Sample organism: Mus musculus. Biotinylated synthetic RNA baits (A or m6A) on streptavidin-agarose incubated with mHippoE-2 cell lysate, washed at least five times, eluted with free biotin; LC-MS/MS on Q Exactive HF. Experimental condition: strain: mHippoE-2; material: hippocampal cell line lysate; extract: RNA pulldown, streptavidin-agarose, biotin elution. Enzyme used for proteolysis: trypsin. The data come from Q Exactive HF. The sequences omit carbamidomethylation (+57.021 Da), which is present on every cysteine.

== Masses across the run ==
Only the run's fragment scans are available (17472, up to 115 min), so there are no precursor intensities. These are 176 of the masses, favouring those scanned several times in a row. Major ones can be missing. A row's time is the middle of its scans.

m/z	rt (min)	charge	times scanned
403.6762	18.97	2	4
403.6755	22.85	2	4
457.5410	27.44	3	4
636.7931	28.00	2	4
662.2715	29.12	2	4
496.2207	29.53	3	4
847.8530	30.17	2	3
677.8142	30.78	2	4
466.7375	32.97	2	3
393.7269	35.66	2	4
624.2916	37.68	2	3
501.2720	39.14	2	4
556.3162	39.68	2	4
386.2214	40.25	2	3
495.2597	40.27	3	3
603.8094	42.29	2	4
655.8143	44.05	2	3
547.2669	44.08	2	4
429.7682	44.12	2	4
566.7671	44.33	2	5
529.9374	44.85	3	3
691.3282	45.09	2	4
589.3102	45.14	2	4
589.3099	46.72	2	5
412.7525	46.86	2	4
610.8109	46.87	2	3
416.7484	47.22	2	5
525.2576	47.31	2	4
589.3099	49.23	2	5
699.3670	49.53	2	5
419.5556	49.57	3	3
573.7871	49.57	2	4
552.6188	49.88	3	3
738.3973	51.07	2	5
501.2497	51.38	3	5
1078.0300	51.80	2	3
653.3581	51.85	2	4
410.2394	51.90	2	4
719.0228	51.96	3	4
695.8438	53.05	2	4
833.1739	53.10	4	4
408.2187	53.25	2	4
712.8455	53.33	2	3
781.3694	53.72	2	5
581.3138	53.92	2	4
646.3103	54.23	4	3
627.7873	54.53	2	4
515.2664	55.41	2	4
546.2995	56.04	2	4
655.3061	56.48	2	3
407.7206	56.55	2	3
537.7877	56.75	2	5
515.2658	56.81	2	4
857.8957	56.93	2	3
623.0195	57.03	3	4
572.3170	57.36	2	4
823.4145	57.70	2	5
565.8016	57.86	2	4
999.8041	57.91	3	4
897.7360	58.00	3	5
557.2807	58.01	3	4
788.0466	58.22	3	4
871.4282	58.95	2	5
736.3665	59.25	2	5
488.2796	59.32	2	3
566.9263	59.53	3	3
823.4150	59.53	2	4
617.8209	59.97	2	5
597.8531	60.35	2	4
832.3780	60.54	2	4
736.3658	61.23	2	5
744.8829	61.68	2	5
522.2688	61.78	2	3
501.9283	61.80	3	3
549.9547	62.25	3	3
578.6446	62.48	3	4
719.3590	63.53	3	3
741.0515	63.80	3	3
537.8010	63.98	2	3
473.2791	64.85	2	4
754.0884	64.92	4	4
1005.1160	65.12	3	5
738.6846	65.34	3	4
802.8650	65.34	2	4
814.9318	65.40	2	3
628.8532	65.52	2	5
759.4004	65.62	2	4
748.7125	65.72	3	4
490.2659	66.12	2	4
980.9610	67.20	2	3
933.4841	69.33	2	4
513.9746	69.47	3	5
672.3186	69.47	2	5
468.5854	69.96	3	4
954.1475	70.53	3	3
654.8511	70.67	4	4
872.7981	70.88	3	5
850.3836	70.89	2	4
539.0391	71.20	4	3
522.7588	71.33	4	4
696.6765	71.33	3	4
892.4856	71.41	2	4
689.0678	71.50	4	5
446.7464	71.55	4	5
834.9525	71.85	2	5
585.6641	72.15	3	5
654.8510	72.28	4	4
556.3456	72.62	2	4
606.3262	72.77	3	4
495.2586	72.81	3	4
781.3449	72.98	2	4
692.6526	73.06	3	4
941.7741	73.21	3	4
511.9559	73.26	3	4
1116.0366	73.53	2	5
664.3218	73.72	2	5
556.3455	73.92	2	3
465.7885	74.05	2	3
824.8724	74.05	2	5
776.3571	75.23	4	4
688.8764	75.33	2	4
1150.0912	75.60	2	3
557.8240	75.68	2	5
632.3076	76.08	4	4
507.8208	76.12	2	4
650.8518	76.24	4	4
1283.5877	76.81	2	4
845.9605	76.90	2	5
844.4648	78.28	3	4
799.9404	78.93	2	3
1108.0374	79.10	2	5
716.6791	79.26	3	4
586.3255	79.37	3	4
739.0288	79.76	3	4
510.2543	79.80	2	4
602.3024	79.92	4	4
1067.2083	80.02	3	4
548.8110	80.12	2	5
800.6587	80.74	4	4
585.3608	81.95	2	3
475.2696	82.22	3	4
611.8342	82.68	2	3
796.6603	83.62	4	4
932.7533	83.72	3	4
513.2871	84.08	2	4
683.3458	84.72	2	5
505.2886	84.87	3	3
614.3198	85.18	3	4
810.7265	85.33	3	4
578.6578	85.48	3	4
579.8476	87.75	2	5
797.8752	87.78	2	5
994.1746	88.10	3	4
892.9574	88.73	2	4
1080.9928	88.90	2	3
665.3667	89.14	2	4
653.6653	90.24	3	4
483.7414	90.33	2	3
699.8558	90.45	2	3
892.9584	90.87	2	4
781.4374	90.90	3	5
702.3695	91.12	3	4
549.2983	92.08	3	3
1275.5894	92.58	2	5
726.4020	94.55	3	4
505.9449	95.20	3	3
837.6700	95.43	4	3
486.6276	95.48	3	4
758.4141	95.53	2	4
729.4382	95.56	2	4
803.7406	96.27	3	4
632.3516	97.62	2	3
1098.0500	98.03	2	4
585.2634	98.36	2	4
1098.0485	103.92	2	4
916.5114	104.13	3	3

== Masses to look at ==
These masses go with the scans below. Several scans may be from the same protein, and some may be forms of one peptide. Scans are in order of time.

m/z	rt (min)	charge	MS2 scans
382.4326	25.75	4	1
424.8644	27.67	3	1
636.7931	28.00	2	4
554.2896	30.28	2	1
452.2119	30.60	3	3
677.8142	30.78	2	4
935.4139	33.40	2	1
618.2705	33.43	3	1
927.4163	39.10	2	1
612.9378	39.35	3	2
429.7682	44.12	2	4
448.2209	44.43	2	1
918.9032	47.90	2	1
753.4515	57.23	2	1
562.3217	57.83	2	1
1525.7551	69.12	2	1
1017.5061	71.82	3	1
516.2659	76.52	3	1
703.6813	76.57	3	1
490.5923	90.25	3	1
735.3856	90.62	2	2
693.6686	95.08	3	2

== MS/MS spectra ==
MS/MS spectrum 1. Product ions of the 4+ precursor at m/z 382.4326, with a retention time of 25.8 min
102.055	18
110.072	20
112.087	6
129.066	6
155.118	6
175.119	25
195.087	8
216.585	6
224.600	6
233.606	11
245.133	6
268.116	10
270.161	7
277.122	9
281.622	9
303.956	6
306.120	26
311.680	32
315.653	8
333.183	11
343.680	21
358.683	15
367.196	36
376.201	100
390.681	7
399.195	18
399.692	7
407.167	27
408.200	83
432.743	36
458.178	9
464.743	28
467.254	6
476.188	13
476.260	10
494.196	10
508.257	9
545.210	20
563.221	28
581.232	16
Proposed sequence: EGHTSSLEM[Oxidation]AHRR [confident, 99%]
Source protein: Target of EGR1 protein 1 (Toe1, Q9D2E2)
Explained peaks: 102.055 = a1 | 110.072 = imm. H | 112.087 = imm. R-NH3 | 175.119 = y1 | 195.087 = GH internal | 270.161 = y4^2 | 306.120 = b3-H2O | 311.680 = y5-CH4SO^2 | 343.680 = y5^2 | 376.201 = y6-CH4SO^2 | 399.195 = y6-H2O^2 | 399.692 = y6-NH3^2 | 407.167 = b4-H2O | 408.200 = y6^2 | 432.743 = y7-CH4SO^2 | 464.743 = y7^2 | 476.260 = y8-CH4SO^2 | 494.196 = b5-H2O | 508.257 = y8^2 | 581.232 = b6-H2O

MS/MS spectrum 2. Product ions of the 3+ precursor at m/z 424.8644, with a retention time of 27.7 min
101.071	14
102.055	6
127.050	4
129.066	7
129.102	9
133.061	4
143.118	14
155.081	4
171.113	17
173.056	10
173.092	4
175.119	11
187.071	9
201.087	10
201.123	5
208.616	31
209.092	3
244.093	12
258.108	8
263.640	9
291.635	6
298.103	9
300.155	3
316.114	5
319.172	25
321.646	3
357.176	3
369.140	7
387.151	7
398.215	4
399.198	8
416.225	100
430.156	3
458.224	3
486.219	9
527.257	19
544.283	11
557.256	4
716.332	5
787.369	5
Proposed sequence: VAEGEAGDQPGSR [confident, 99%]
Source protein: Target of EGR1 protein 1 (Toe1, Q9D2E2)
Explained peaks: 101.071 = imm. Q | 102.055 = imm. E | 129.066 = AG internal | 143.118 = a2 | 155.081 = PG internal | 171.113 = b2 | 173.056 = GD internal | 173.092 = AE-CO internal | 175.119 = y1 | 187.071 = EG internal | 201.087 = AE internal | 208.616 = y4^2 | 244.093 = DQ internal | 258.108 = AEG internal | 263.640 = y5-H2O^2 | 298.103 = EGE-H2O internal | 300.155 = b3 | 316.114 = EGE internal | 319.172 = y3 | 321.646 = y6-NH3^2 | 357.176 = b4 | 387.151 = AEGE internal | 398.215 = y4-H2O | 399.198 = y4-NH3 | 416.225 = y4 | 458.224 = a5 | 486.219 = b5 | 527.257 = y5-NH3 | 544.283 = y5 | 557.256 = b6 | 716.332 = y7 | 787.369 = y8

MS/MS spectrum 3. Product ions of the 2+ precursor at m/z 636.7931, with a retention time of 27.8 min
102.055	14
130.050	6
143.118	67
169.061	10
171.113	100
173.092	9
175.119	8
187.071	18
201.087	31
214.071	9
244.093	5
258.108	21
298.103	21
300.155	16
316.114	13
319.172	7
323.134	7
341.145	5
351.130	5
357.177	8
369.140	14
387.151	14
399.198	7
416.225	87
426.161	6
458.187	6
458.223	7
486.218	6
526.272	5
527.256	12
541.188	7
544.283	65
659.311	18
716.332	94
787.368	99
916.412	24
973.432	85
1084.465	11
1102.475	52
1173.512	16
Same neutral mass as scan 2, at another charge and at about the same time. Recurring here: scan 2's b4, b5, y1, y3, y4, y5, y7 and y8.
Proposed sequence: VAEGEAGDQPGSR [confident, 99%]
Source protein: Target of EGR1 protein 1 (Toe1, Q9D2E2)
Explained peaks: 102.055 = imm. E | 143.118 = a2 | 169.061 = EG-H2O internal | 171.113 = b2 | 173.092 = AE-CO internal | 175.119 = y1 | 187.071 = EG internal | 201.087 = AE internal | 244.093 = DQ internal | 258.108 = AEG internal | 298.103 = EGE-H2O internal | 300.155 = b3 | 316.114 = EGE internal | 319.172 = y3 | 341.145 = DQP internal | 357.177 = b4 | 387.151 = AEGE internal | 399.198 = y4-NH3 | 416.225 = y4 | 458.223 = a5 | 486.218 = b5 | 526.272 = y5-H2O | 527.256 = y5-NH3 | 544.283 = y5 | 659.311 = y6 | 716.332 = y7 | 787.368 = y8 | 916.412 = y9 | 973.432 = y10 | 1084.465 = y11-H2O | 1102.475 = y11 | 1173.512 = y12

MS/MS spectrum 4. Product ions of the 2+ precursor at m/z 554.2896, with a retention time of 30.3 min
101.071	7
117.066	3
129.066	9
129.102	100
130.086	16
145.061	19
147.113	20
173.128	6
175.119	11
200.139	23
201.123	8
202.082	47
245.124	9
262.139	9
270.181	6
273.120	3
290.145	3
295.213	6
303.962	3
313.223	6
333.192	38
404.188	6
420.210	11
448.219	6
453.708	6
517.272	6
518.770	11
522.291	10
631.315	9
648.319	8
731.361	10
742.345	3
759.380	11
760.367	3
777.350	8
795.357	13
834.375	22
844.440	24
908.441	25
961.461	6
Proposed sequence: AKLM[Oxidation]EVSADK [confident, 99%]
Source protein: Lupus La protein homolog (Ssb, P32067)
Explained peaks: 129.102 = y1-H2O | 130.086 = y1-NH3 | 147.113 = y1 | 200.139 = b2 | 262.139 = y2 | 295.213 = b3-H2O | 313.223 = b3 | 420.210 = y4 | 518.770 = y9^2 | 522.291 = p-CH4SO^2 | 648.319 = y6 | 731.361 = y7-CH4SO | 777.350 = y7-H2O | 795.357 = y7 | 844.440 = y8-CH4SO | 908.441 = y8 | 961.461 = b9

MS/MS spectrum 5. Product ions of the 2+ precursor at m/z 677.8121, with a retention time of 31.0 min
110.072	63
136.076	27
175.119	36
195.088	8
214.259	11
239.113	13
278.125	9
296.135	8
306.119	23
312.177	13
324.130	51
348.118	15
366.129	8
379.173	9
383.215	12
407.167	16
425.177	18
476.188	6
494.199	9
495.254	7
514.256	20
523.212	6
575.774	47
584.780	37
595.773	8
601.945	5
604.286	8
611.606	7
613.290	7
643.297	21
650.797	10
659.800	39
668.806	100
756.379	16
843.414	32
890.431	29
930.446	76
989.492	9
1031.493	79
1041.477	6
Proposed sequence: EGHTSSLEMAHR [confident, 99%]
Source protein: Target of EGR1 protein 1 (Toe1, Q9D2E2)
Explained peaks: 110.072 = imm. H | 175.119 = y1 | 195.088 = GH internal | 239.113 = HT internal | 296.135 = a3 | 306.119 = b3-H2O | 312.177 = y2 | 324.130 = b3 | 383.215 = y3 | 407.167 = b4-H2O | 425.177 = b4 | 494.199 = b5-H2O | 514.256 = y4 | 575.774 = y10-H2O^2 | 584.780 = y10^2 | 604.286 = y11-H2O^2 | 613.290 = y11^2 | 643.297 = y5 | 668.806 = p-H2O^2 | 756.379 = y6 | 843.414 = y7 | 930.446 = y8 | 1031.493 = y9

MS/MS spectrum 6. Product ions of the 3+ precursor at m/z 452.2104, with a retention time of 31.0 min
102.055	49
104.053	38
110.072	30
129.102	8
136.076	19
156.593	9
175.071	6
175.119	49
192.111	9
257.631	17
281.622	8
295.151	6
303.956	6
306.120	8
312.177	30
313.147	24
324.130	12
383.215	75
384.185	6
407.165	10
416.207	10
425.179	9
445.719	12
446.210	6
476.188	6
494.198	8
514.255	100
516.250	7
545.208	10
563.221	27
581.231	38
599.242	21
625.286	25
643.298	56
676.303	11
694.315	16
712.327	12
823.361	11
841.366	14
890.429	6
The same neutral mass as scan 5, at another charge and at about the same time. The peaks in common include that scan's b3, b4, y1, y2, y3, y4 and y5.
Proposed sequence: EGHTSSLEMAHR [confident, 99%]
Source protein: Target of EGR1 protein 1 (Toe1, Q9D2E2)
Explained peaks: 102.055 = a1 | 104.053 = imm. M | 110.072 = imm. H | 156.593 = y2^2 | 175.071 = SS internal | 175.119 = y1 | 192.111 = y3^2 | 257.631 = y4^2 | 295.151 = y2-NH3 | 306.120 = b3-H2O | 312.177 = y2 | 313.147 = y5-H2O^2 | 324.130 = b3 | 383.215 = y3 | 407.165 = b4-H2O | 425.179 = b4 | 446.210 = p-H2O^3 | 494.198 = b5-H2O | 514.255 = y4 | 516.250 = y9^2 | 581.231 = b6-H2O | 599.242 = b6 | 625.286 = y5-H2O | 643.298 = y5 | 694.315 = b7-H2O | 712.327 = b7 | 823.361 = b8-H2O | 841.366 = b8

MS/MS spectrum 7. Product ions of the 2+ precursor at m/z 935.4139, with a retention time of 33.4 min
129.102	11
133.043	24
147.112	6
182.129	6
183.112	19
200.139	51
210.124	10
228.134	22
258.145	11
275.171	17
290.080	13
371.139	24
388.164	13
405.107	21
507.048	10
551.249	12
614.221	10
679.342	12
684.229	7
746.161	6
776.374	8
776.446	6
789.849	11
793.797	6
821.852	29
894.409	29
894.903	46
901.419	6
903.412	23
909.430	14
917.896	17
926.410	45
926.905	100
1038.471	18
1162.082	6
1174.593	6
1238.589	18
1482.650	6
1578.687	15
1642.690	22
Proposed sequence: QVCEDSLETEKM[Oxidation]EQK [confident, 99%]
Source protein: Target of EGR1 protein 1 (Toe1, Q9D2E2)
Explained peaks: 129.102 = y1-H2O | 133.043 = imm. C(cam) | 147.112 = y1 | 200.139 = a2 | 210.124 = b2-H2O | 228.134 = b2 | 258.145 = y2-NH3 | 275.171 = y2 | 290.080 = CE internal | 371.139 = b3-NH3 | 388.164 = b3 | 405.107 = CED internal | 551.249 = y4 | 614.221 = b5-H2O | 679.342 = y5 | 789.849 = y13-CH4SO^2 | 821.852 = y13^2 | 903.412 = p-CH4SO^2 | 909.430 = y7 | 926.410 = p-H2O^2 | 926.905 = p-NH3^2 | 1038.471 = y8 | 1174.593 = y10-CH4SO | 1238.589 = y10 | 1482.650 = y12 | 1578.687 = y13-CH4SO | 1642.690 = y13

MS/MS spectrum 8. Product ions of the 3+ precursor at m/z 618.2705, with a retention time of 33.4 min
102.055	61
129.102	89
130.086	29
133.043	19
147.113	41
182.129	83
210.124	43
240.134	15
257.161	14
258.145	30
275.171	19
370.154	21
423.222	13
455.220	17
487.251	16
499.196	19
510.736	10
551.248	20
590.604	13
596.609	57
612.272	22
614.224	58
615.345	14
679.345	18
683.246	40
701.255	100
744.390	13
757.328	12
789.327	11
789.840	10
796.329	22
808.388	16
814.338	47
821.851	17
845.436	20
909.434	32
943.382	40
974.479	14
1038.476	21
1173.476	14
Compared with scan 7, the neutral mass is about 17.02 Da lighter. Recurring here: that scan's y1, y2, y4, y5, y7, y8 and y13^2.
Proposed sequence: [Gln->pyro-Glu]-QVCEDSLETEKM[Oxidation]EQK [confident, 99%]
Source protein: Target of EGR1 protein 1 (Toe1, Q9D2E2)
Explained peaks: 102.055 = imm. E | 129.102 = y1-H2O | 130.086 = y1-NH3 | 133.043 = imm. C(cam) | 147.113 = y1 | 257.161 = y2-H2O | 258.145 = y2-NH3 | 275.171 = y2 | 423.222 = y7-CH4SO^2 | 455.220 = y7^2 | 487.251 = y4-CH4SO | 510.736 = y8-H2O^2 | 551.248 = y4 | 615.345 = y5-CH4SO | 679.345 = y5 | 744.390 = y6-CH4SO | 808.388 = y6 | 821.851 = y13^2 | 845.436 = y7-CH4SO | 909.434 = y7 | 974.479 = y8-CH4SO | 1038.476 = y8

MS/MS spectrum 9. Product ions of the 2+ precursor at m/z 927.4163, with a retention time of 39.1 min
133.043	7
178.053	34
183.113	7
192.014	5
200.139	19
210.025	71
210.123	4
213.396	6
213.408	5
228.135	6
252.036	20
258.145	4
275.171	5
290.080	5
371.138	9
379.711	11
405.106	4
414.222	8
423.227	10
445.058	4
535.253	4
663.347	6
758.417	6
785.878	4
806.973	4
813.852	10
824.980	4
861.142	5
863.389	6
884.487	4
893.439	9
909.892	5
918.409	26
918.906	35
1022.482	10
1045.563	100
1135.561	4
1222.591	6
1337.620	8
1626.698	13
Against scan 7, this peptide measures about 16.00 Da lighter. Shared peaks include that scan's b2 and y2. Moved by the same mass: that scan's y4 to 535.253, y5 to 663.347, y7 to 893.439, y8 to 1022.482, y10 to 1222.591.
Proposed sequence: QVCEDSLETEKMEQK [confident, 99%]
Source protein: Target of EGR1 protein 1 (Toe1, Q9D2E2)
Explained peaks: 133.043 = imm. C(cam) | 200.139 = a2 | 210.123 = b2-H2O | 228.135 = b2 | 258.145 = y2-NH3 | 275.171 = y2 | 371.138 = b3-NH3 | 405.106 = CED internal | 535.253 = y4 | 663.347 = y5 | 813.852 = y13^2 | 863.389 = y14^2 | 893.439 = y7 | 918.409 = p-H2O^2 | 918.906 = p-NH3^2 | 1022.482 = y8 | 1135.561 = y9 | 1222.591 = y10 | 1337.620 = y11 | 1626.698 = y13

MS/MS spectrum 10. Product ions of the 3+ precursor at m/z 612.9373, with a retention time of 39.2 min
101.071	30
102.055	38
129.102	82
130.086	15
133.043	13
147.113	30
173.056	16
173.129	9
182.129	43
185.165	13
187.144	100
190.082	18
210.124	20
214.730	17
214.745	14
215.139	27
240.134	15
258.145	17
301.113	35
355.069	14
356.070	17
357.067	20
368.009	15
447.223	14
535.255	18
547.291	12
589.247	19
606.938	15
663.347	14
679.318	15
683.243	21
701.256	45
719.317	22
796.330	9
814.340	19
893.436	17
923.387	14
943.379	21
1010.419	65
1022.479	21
Compared with scan 8, the neutral mass is about 16.00 Da lighter. Recurring here: that scan's y1. Moved by the same mass, divided by the ion's charge: scan 8's y4 to 535.255, y5 to 663.347, y7 to 893.436, y7^2 to 447.223, y8 to 1022.479.
Proposed sequence: [Gln->pyro-Glu]-QVCEDSLETEKMEQK [fairly confident, 90%]
Source protein: Target of EGR1 protein 1 (Toe1, Q9D2E2)
Explained peaks: 101.071 = imm. Q | 102.055 = imm. E | 129.102 = y1-H2O | 130.086 = y1-NH3 | 133.043 = imm. C(cam) | 147.113 = y1 | 258.145 = y2-NH3 | 447.223 = y7^2 | 535.255 = y4 | 606.938 = p-H2O^3 | 663.347 = y5 | 893.436 = y7 | 1022.479 = y8

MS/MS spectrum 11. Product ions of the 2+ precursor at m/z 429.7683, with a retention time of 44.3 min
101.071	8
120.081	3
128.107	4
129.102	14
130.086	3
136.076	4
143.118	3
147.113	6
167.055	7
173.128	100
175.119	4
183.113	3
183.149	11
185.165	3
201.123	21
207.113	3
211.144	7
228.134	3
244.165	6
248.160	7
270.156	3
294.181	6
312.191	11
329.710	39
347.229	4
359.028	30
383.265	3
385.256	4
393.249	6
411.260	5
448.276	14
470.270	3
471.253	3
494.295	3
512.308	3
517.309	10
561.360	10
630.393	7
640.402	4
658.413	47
Proposed sequence: TVPLTVTK [confident, 99%]
Source protein: Target of EGR1 protein 1 (Toe1, Q9D2E2)
Explained peaks: 129.102 = y1-H2O | 130.086 = y1-NH3 | 147.113 = y1 | 173.128 = a2 | 183.113 = b2-H2O | 183.149 = PL-CO internal | 201.123 = b2 | 211.144 = PL internal | 248.160 = y2 | 294.181 = PLT-H2O internal | 312.191 = PLT internal | 329.710 = y6^2 | 347.229 = y3 | 383.265 = a4 | 393.249 = b4-H2O | 411.260 = b4 | 448.276 = y4 | 494.295 = b5-H2O | 512.308 = b5 | 561.360 = y5 | 640.402 = y6-H2O | 658.413 = y6

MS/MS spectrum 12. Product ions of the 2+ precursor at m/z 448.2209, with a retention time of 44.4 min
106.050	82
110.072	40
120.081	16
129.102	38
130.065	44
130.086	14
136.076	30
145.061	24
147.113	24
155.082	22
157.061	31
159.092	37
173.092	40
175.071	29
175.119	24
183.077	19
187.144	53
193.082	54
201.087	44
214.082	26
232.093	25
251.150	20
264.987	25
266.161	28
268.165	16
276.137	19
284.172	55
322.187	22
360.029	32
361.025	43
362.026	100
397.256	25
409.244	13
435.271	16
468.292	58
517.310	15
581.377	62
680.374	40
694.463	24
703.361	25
Proposed sequence: M[Oxidation]KLAWGSS [fairly confident, 90%]
Source protein: Target of EGR1 protein 1 (Toe1, Q9D2E2)
Explained peaks: 106.050 = y1 | 159.092 = imm. W | 175.071 = y2-H2O | 193.082 = y2 | 232.093 = y3-H2O | 276.137 = b2 | 703.361 = b6

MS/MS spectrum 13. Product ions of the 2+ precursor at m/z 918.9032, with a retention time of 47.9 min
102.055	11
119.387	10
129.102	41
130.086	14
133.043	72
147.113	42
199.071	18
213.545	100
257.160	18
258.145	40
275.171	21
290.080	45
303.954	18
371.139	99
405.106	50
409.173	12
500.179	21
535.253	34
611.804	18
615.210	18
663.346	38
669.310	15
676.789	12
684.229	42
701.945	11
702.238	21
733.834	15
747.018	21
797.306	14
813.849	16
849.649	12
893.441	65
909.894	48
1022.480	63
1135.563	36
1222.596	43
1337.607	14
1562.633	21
The same neutral mass as scan 10, at another charge, but 9 min later. The peaks in common include that scan's y1, y4, y5, y7 and y8.
Proposed sequence: [Gln->pyro-Glu]-QVCEDSLETEKMEQK [confident, 99%]
Source protein: Target of EGR1 protein 1 (Toe1, Q9D2E2)
Explained peaks: 102.055 = imm. E | 129.102 = y1-H2O | 130.086 = y1-NH3 | 133.043 = imm. C(cam) | 147.113 = y1 | 257.160 = y2-H2O | 258.145 = y2-NH3 | 275.171 = y2 | 290.080 = CE internal | 371.139 = b3 | 405.106 = CED internal | 500.179 = b4 | 535.253 = y4 | 611.804 = y10^2 | 615.210 = b5 | 663.346 = y5 | 669.310 = y11^2 | 684.229 = b6-H2O | 702.238 = b6 | 733.834 = y12^2 | 797.306 = b7-H2O | 813.849 = y13^2 | 893.441 = y7 | 909.894 = p-H2O^2 | 1022.480 = y8 | 1135.563 = y9 | 1222.596 = y10 | 1337.607 = y11 | 1562.633 = b13

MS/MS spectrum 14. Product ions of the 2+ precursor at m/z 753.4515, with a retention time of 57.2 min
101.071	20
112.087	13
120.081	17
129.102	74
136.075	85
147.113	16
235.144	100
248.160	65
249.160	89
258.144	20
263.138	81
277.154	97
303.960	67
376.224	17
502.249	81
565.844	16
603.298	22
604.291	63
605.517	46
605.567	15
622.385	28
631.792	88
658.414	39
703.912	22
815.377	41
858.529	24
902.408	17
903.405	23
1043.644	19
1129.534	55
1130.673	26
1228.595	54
Relative to scan 11, the neutral mass is about 647.37 Da heavier. Recurring here: scan 11's y1, y2 and y6.
Proposed sequence: VYLSGKTVPLTVTK [confident, 99%]
Source protein: Target of EGR1 protein 1 (Toe1, Q9D2E2)
Explained peaks: 129.102 = y1-H2O | 136.075 = imm. Y | 147.113 = y1 | 235.144 = a2 | 248.160 = y2 | 258.144 = LSG internal | 263.138 = b2 | 376.224 = b3 | 565.844 = y11^2 | 622.385 = y12^2 | 658.414 = y6 | 703.912 = y13^2 | 858.529 = y8 | 1043.644 = y10 | 1130.673 = y11

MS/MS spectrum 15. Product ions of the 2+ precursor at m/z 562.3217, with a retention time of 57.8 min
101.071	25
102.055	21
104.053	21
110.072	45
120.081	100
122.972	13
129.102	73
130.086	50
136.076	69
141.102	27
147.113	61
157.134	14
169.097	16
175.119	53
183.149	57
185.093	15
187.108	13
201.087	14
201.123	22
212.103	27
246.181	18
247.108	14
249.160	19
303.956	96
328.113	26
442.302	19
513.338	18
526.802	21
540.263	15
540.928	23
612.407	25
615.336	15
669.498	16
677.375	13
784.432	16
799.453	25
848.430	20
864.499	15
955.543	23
Proposed sequence: APDDLVAPVVK [confident, 99%]
Source protein: U4/U6 small nuclear ribonucleoprotein Prp4 (Prpf4, Q9DAW6)
Explained peaks: 129.102 = y1-H2O | 130.086 = y1-NH3 | 141.102 = a2 | 147.113 = y1 | 169.097 = b2 | 246.181 = y2 | 328.113 = PDD internal | 442.302 = y4 | 513.338 = y5 | 526.802 = y10^2 | 540.263 = PDDLV internal | 612.407 = y6 | 955.543 = y9

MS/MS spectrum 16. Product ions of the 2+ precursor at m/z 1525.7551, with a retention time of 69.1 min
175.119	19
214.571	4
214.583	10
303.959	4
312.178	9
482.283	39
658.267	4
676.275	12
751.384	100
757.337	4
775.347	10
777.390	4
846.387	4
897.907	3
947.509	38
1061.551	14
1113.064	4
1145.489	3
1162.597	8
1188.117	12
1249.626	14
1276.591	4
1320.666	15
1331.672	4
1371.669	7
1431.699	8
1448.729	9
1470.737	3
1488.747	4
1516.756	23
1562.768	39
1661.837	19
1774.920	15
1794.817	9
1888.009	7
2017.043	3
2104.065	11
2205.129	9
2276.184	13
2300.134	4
Proposed sequence: TSAETADVATSELLVNQASTNPVPGDGLHR [confident, 99%]
Source protein: Target of EGR1 protein 1 (Toe1, Q9D2E2)
Explained peaks: 175.119 = y1 | 312.178 = y2 | 482.283 = y4 | 658.267 = b7-H2O | 676.275 = b7 | 751.384 = y7 | 757.337 = b8-H2O | 775.347 = b8 | 846.387 = b9 | 947.509 = y9 | 1061.551 = y10 | 1145.489 = b12-H2O | 1162.597 = y11 | 1188.117 = y23^2 | 1249.626 = y12 | 1276.591 = b13 | 1320.666 = y13 | 1331.672 = y26^2 | 1371.669 = b14-H2O | 1448.729 = y14 | 1470.737 = b15-H2O | 1488.747 = b15 | 1516.756 = p-H2O^2 | 1562.768 = y15 | 1661.837 = y16 | 1774.920 = y17 | 1888.009 = y18 | 2017.043 = y19 | 2104.065 = y20 | 2205.129 = y21 | 2276.184 = y22 | 2300.134 = b23

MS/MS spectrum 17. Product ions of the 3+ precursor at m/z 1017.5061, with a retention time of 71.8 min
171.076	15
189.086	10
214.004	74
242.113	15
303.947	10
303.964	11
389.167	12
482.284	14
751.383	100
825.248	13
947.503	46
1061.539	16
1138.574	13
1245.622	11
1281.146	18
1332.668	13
Same neutral mass as scan 16, in a different charge state, but 3 min later. Shared peaks include that scan's y4, y7, y9 and y10.
Proposed sequence: TSAETADVATSELLVNQASTNPVPGDGLHR [fairly confident, 90%]
Source protein: Target of EGR1 protein 1 (Toe1, Q9D2E2)
Explained peaks: 171.076 = b2-H2O | 189.086 = b2 | 242.113 = b3-H2O | 389.167 = b4 | 482.284 = y4 | 751.383 = y7 | 947.503 = y9 | 1061.539 = y10 | 1138.574 = y22^2 | 1245.622 = y24^2 | 1281.146 = y25^2

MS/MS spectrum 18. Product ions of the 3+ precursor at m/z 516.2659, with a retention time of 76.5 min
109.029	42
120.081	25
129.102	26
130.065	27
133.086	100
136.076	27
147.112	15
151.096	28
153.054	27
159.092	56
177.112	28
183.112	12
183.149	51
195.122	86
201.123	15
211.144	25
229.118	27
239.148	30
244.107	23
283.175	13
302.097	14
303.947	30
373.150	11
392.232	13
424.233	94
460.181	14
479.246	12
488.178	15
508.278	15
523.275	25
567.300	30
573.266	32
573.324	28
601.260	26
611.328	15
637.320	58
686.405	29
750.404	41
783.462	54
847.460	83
Proposed sequence: LDEGWVPLETM[Oxidation]IK [confident, 99%]
Source protein: Lupus La protein homolog (Ssb, P32067)
Explained peaks: 129.102 = y1-H2O | 147.112 = y1 | 159.092 = imm. W | 201.123 = a2 | 229.118 = b2 | 302.097 = DEG internal | 373.150 = EGW internal | 392.232 = y7-CH4SO^2 | 424.233 = y7^2 | 488.178 = DEGW internal | 508.278 = y4 | 573.266 = a5 | 573.324 = y5-CH4SO | 601.260 = b5 | 637.320 = y5 | 686.405 = y6-CH4SO | 750.404 = y6 | 783.462 = y7-CH4SO | 847.460 = y7

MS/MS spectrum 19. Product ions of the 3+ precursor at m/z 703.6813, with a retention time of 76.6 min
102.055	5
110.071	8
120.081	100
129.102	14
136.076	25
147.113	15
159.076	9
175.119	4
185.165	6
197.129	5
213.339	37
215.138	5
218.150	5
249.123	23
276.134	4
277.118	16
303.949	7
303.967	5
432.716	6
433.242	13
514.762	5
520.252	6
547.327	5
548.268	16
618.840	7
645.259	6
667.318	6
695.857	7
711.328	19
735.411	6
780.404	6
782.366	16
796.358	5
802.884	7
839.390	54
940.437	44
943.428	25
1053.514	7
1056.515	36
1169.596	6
Proposed sequence: FEPIHGDFLLTGAYDNTAK [confident, 99%]
Source protein: U4/U6 small nuclear ribonucleoprotein Prp4 (Prpf4, Q9DAW6)
Explained peaks: 102.055 = imm. E | 110.071 = imm. H | 120.081 = imm. F | 129.102 = y1-H2O | 136.076 = imm. Y | 147.113 = y1 | 159.076 = TG internal | 197.129 = LT-H2O internal | 215.138 = LT internal | 218.150 = y2 | 249.123 = a2 | 277.118 = b2 | 433.242 = y4 | 520.252 = PIHGD internal | 548.268 = y5 | 667.318 = PIHGDF internal | 711.328 = y6 | 782.366 = y7 | 796.358 = b7 | 802.884 = y15-H2O^2 | 839.390 = y8 | 940.437 = y9 | 943.428 = b8 | 1053.514 = y10 | 1056.515 = b9 | 1169.596 = b10

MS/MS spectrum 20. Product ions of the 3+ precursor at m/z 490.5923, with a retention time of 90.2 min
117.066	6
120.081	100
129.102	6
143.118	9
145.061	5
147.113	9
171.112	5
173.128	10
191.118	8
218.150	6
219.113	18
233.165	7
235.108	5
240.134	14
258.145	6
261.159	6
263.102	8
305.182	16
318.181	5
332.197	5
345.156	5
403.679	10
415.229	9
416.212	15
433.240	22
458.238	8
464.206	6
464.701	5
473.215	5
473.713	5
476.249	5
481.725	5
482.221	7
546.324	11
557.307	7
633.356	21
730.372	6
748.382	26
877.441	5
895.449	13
Proposed sequence: GSIFAVFDSIQSAK [confident, 99%]
Source protein: Lupus La protein homolog (Ssb, P32067)
Explained peaks: 117.066 = a2 | 120.081 = imm. F | 129.102 = y1-H2O | 143.118 = AV-CO internal | 145.061 = b2 | 147.113 = y1 | 171.112 = AV internal | 191.118 = FA-CO internal | 218.150 = y2 | 219.113 = FA internal | 233.165 = IF-CO internal | 235.108 = FD-CO internal | 240.134 = b3-H2O | 258.145 = b3 | 261.159 = IF internal | 263.102 = FD internal | 305.182 = y3 | 318.181 = FAV internal | 332.197 = IFA internal | 415.229 = y4-H2O | 416.212 = y4-NH3 | 433.240 = y4 | 458.238 = b5-H2O | 476.249 = b5 | 546.324 = y5 | 557.307 = b6-H2O | 633.356 = y6 | 730.372 = y7-H2O | 748.382 = y7 | 877.441 = y8-H2O | 895.449 = y8

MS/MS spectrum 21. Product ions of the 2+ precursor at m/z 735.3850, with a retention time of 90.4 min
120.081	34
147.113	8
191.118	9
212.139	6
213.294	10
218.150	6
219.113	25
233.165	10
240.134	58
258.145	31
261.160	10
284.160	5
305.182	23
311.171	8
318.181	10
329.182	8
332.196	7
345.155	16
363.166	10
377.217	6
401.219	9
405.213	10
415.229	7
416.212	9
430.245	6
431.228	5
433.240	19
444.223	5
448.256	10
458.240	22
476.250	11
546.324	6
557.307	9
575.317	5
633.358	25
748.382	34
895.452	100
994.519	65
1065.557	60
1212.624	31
Same neutral mass as scan 20, in a different charge state and at about the same time. The peaks in common include scan 20's y1, y2, y3, y4, y5, y6, y7 and y8.
Proposed sequence: GSIFAVFDSIQSAK [confident, 99%]
Source protein: Lupus La protein homolog (Ssb, P32067)
Explained peaks: 120.081 = imm. F | 147.113 = y1 | 191.118 = FA-CO internal | 218.150 = y2 | 219.113 = FA internal | 233.165 = IF-CO internal | 240.134 = b3-H2O | 258.145 = b3 | 261.160 = IF internal | 305.182 = y3 | 311.171 = SIQ-H2O internal | 318.181 = FAV internal | 329.182 = SIQ internal | 332.196 = IFA internal | 377.217 = a4 | 405.213 = b4 | 415.229 = y4-H2O | 416.212 = y4-NH3 | 433.240 = y4 | 448.256 = a5 | 458.240 = b5-H2O | 476.250 = b5 | 546.324 = y5 | 557.307 = b6-H2O | 575.317 = b6 | 633.358 = y6 | 748.382 = y7 | 895.452 = y8 | 994.519 = y9 | 1065.557 = y10 | 1212.624 = y11

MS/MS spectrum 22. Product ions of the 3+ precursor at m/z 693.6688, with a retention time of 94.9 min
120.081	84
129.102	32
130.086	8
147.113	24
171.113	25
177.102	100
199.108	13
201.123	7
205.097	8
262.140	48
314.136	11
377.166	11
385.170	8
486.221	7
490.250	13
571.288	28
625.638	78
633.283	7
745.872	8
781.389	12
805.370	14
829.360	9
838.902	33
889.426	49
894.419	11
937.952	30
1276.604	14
Proposed sequence: GFPTDATLDDIKEWLDDK [confident, 99%]
Source protein: Lupus La protein homolog (Ssb, P32067)
Explained peaks: 120.081 = imm. F | 129.102 = y1-H2O | 130.086 = y1-NH3 | 147.113 = y1 | 171.113 = PT-CO internal | 177.102 = a2 | 199.108 = PT internal | 205.097 = b2 | 262.140 = y2 | 314.136 = PTD internal | 377.166 = y3 | 385.170 = PTDA internal | 486.221 = PTDAT internal | 490.250 = y4 | 625.638 = y16^3 | 745.872 = y12^2 | 781.389 = y13^2 | 805.370 = y6 | 838.902 = y14^2 | 889.426 = y15^2 | 937.952 = y16^2 | 1276.604 = y10

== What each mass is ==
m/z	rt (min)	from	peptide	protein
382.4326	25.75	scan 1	EGHTSSLEM[Oxidation]AHRR	Toe1
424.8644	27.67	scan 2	VAEGEAGDQPGSR	Toe1
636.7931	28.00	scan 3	VAEGEAGDQPGSR	Toe1
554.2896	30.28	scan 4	AKLM[Oxidation]EVSADK	Ssb
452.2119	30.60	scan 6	EGHTSSLEMAHR	Toe1
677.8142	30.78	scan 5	EGHTSSLEMAHR	Toe1
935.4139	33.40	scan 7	QVCEDSLETEKM[Oxidation]EQK	Toe1
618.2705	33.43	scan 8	[Gln->pyro-Glu]-QVCEDSLETEKM[Oxidation]EQK	Toe1
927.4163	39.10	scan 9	QVCEDSLETEKMEQK	Toe1
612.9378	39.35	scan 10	[Gln->pyro-Glu]-QVCEDSLETEKMEQK	Toe1
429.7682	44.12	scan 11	TVPLTVTK	Toe1
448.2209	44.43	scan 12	M[Oxidation]KLAWGSS	Toe1
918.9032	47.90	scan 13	[Gln->pyro-Glu]-QVCEDSLETEKMEQK	Toe1
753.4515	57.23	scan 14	VYLSGKTVPLTVTK	Toe1
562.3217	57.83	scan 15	APDDLVAPVVK	Prpf4
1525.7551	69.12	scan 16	TSAETADVATSELLVNQASTNPVPGDGLHR	Toe1
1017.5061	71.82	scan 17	TSAETADVATSELLVNQASTNPVPGDGLHR	Toe1
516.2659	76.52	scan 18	LDEGWVPLETM[Oxidation]IK	Ssb
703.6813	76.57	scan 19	FEPIHGDFLLTGAYDNTAK	Prpf4
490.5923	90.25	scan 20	GSIFAVFDSIQSAK	Ssb
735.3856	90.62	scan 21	GSIFAVFDSIQSAK	Ssb
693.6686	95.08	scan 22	GFPTDATLDDIKEWLDDK	Ssb

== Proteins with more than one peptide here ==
- Scans 1, 2, 3, 5, 6, 7, 8, 9, 10, 11, 12, 13, 14, 16 and 17: 8 peptides of Target of EGR1 protein 1 (Toe1, Q9D2E2). These scans cover residues 370-440, 477-490 and 504-511 of its 511 residues.
- Scans 4, 18, 20, 21 and 22: 4 peptides of Lupus La protein homolog (Ssb, P32067). These scans cover residues 42-54, 77-86, 117-134 and 152-165 of its 415 residues.
- Scans 15 and 19: 2 peptides of U4/U6 small nuclear ribonucleoprotein Prp4 (Prpf4, Q9DAW6). These scans cover residues 15-25 and 456-474 of its 521 residues.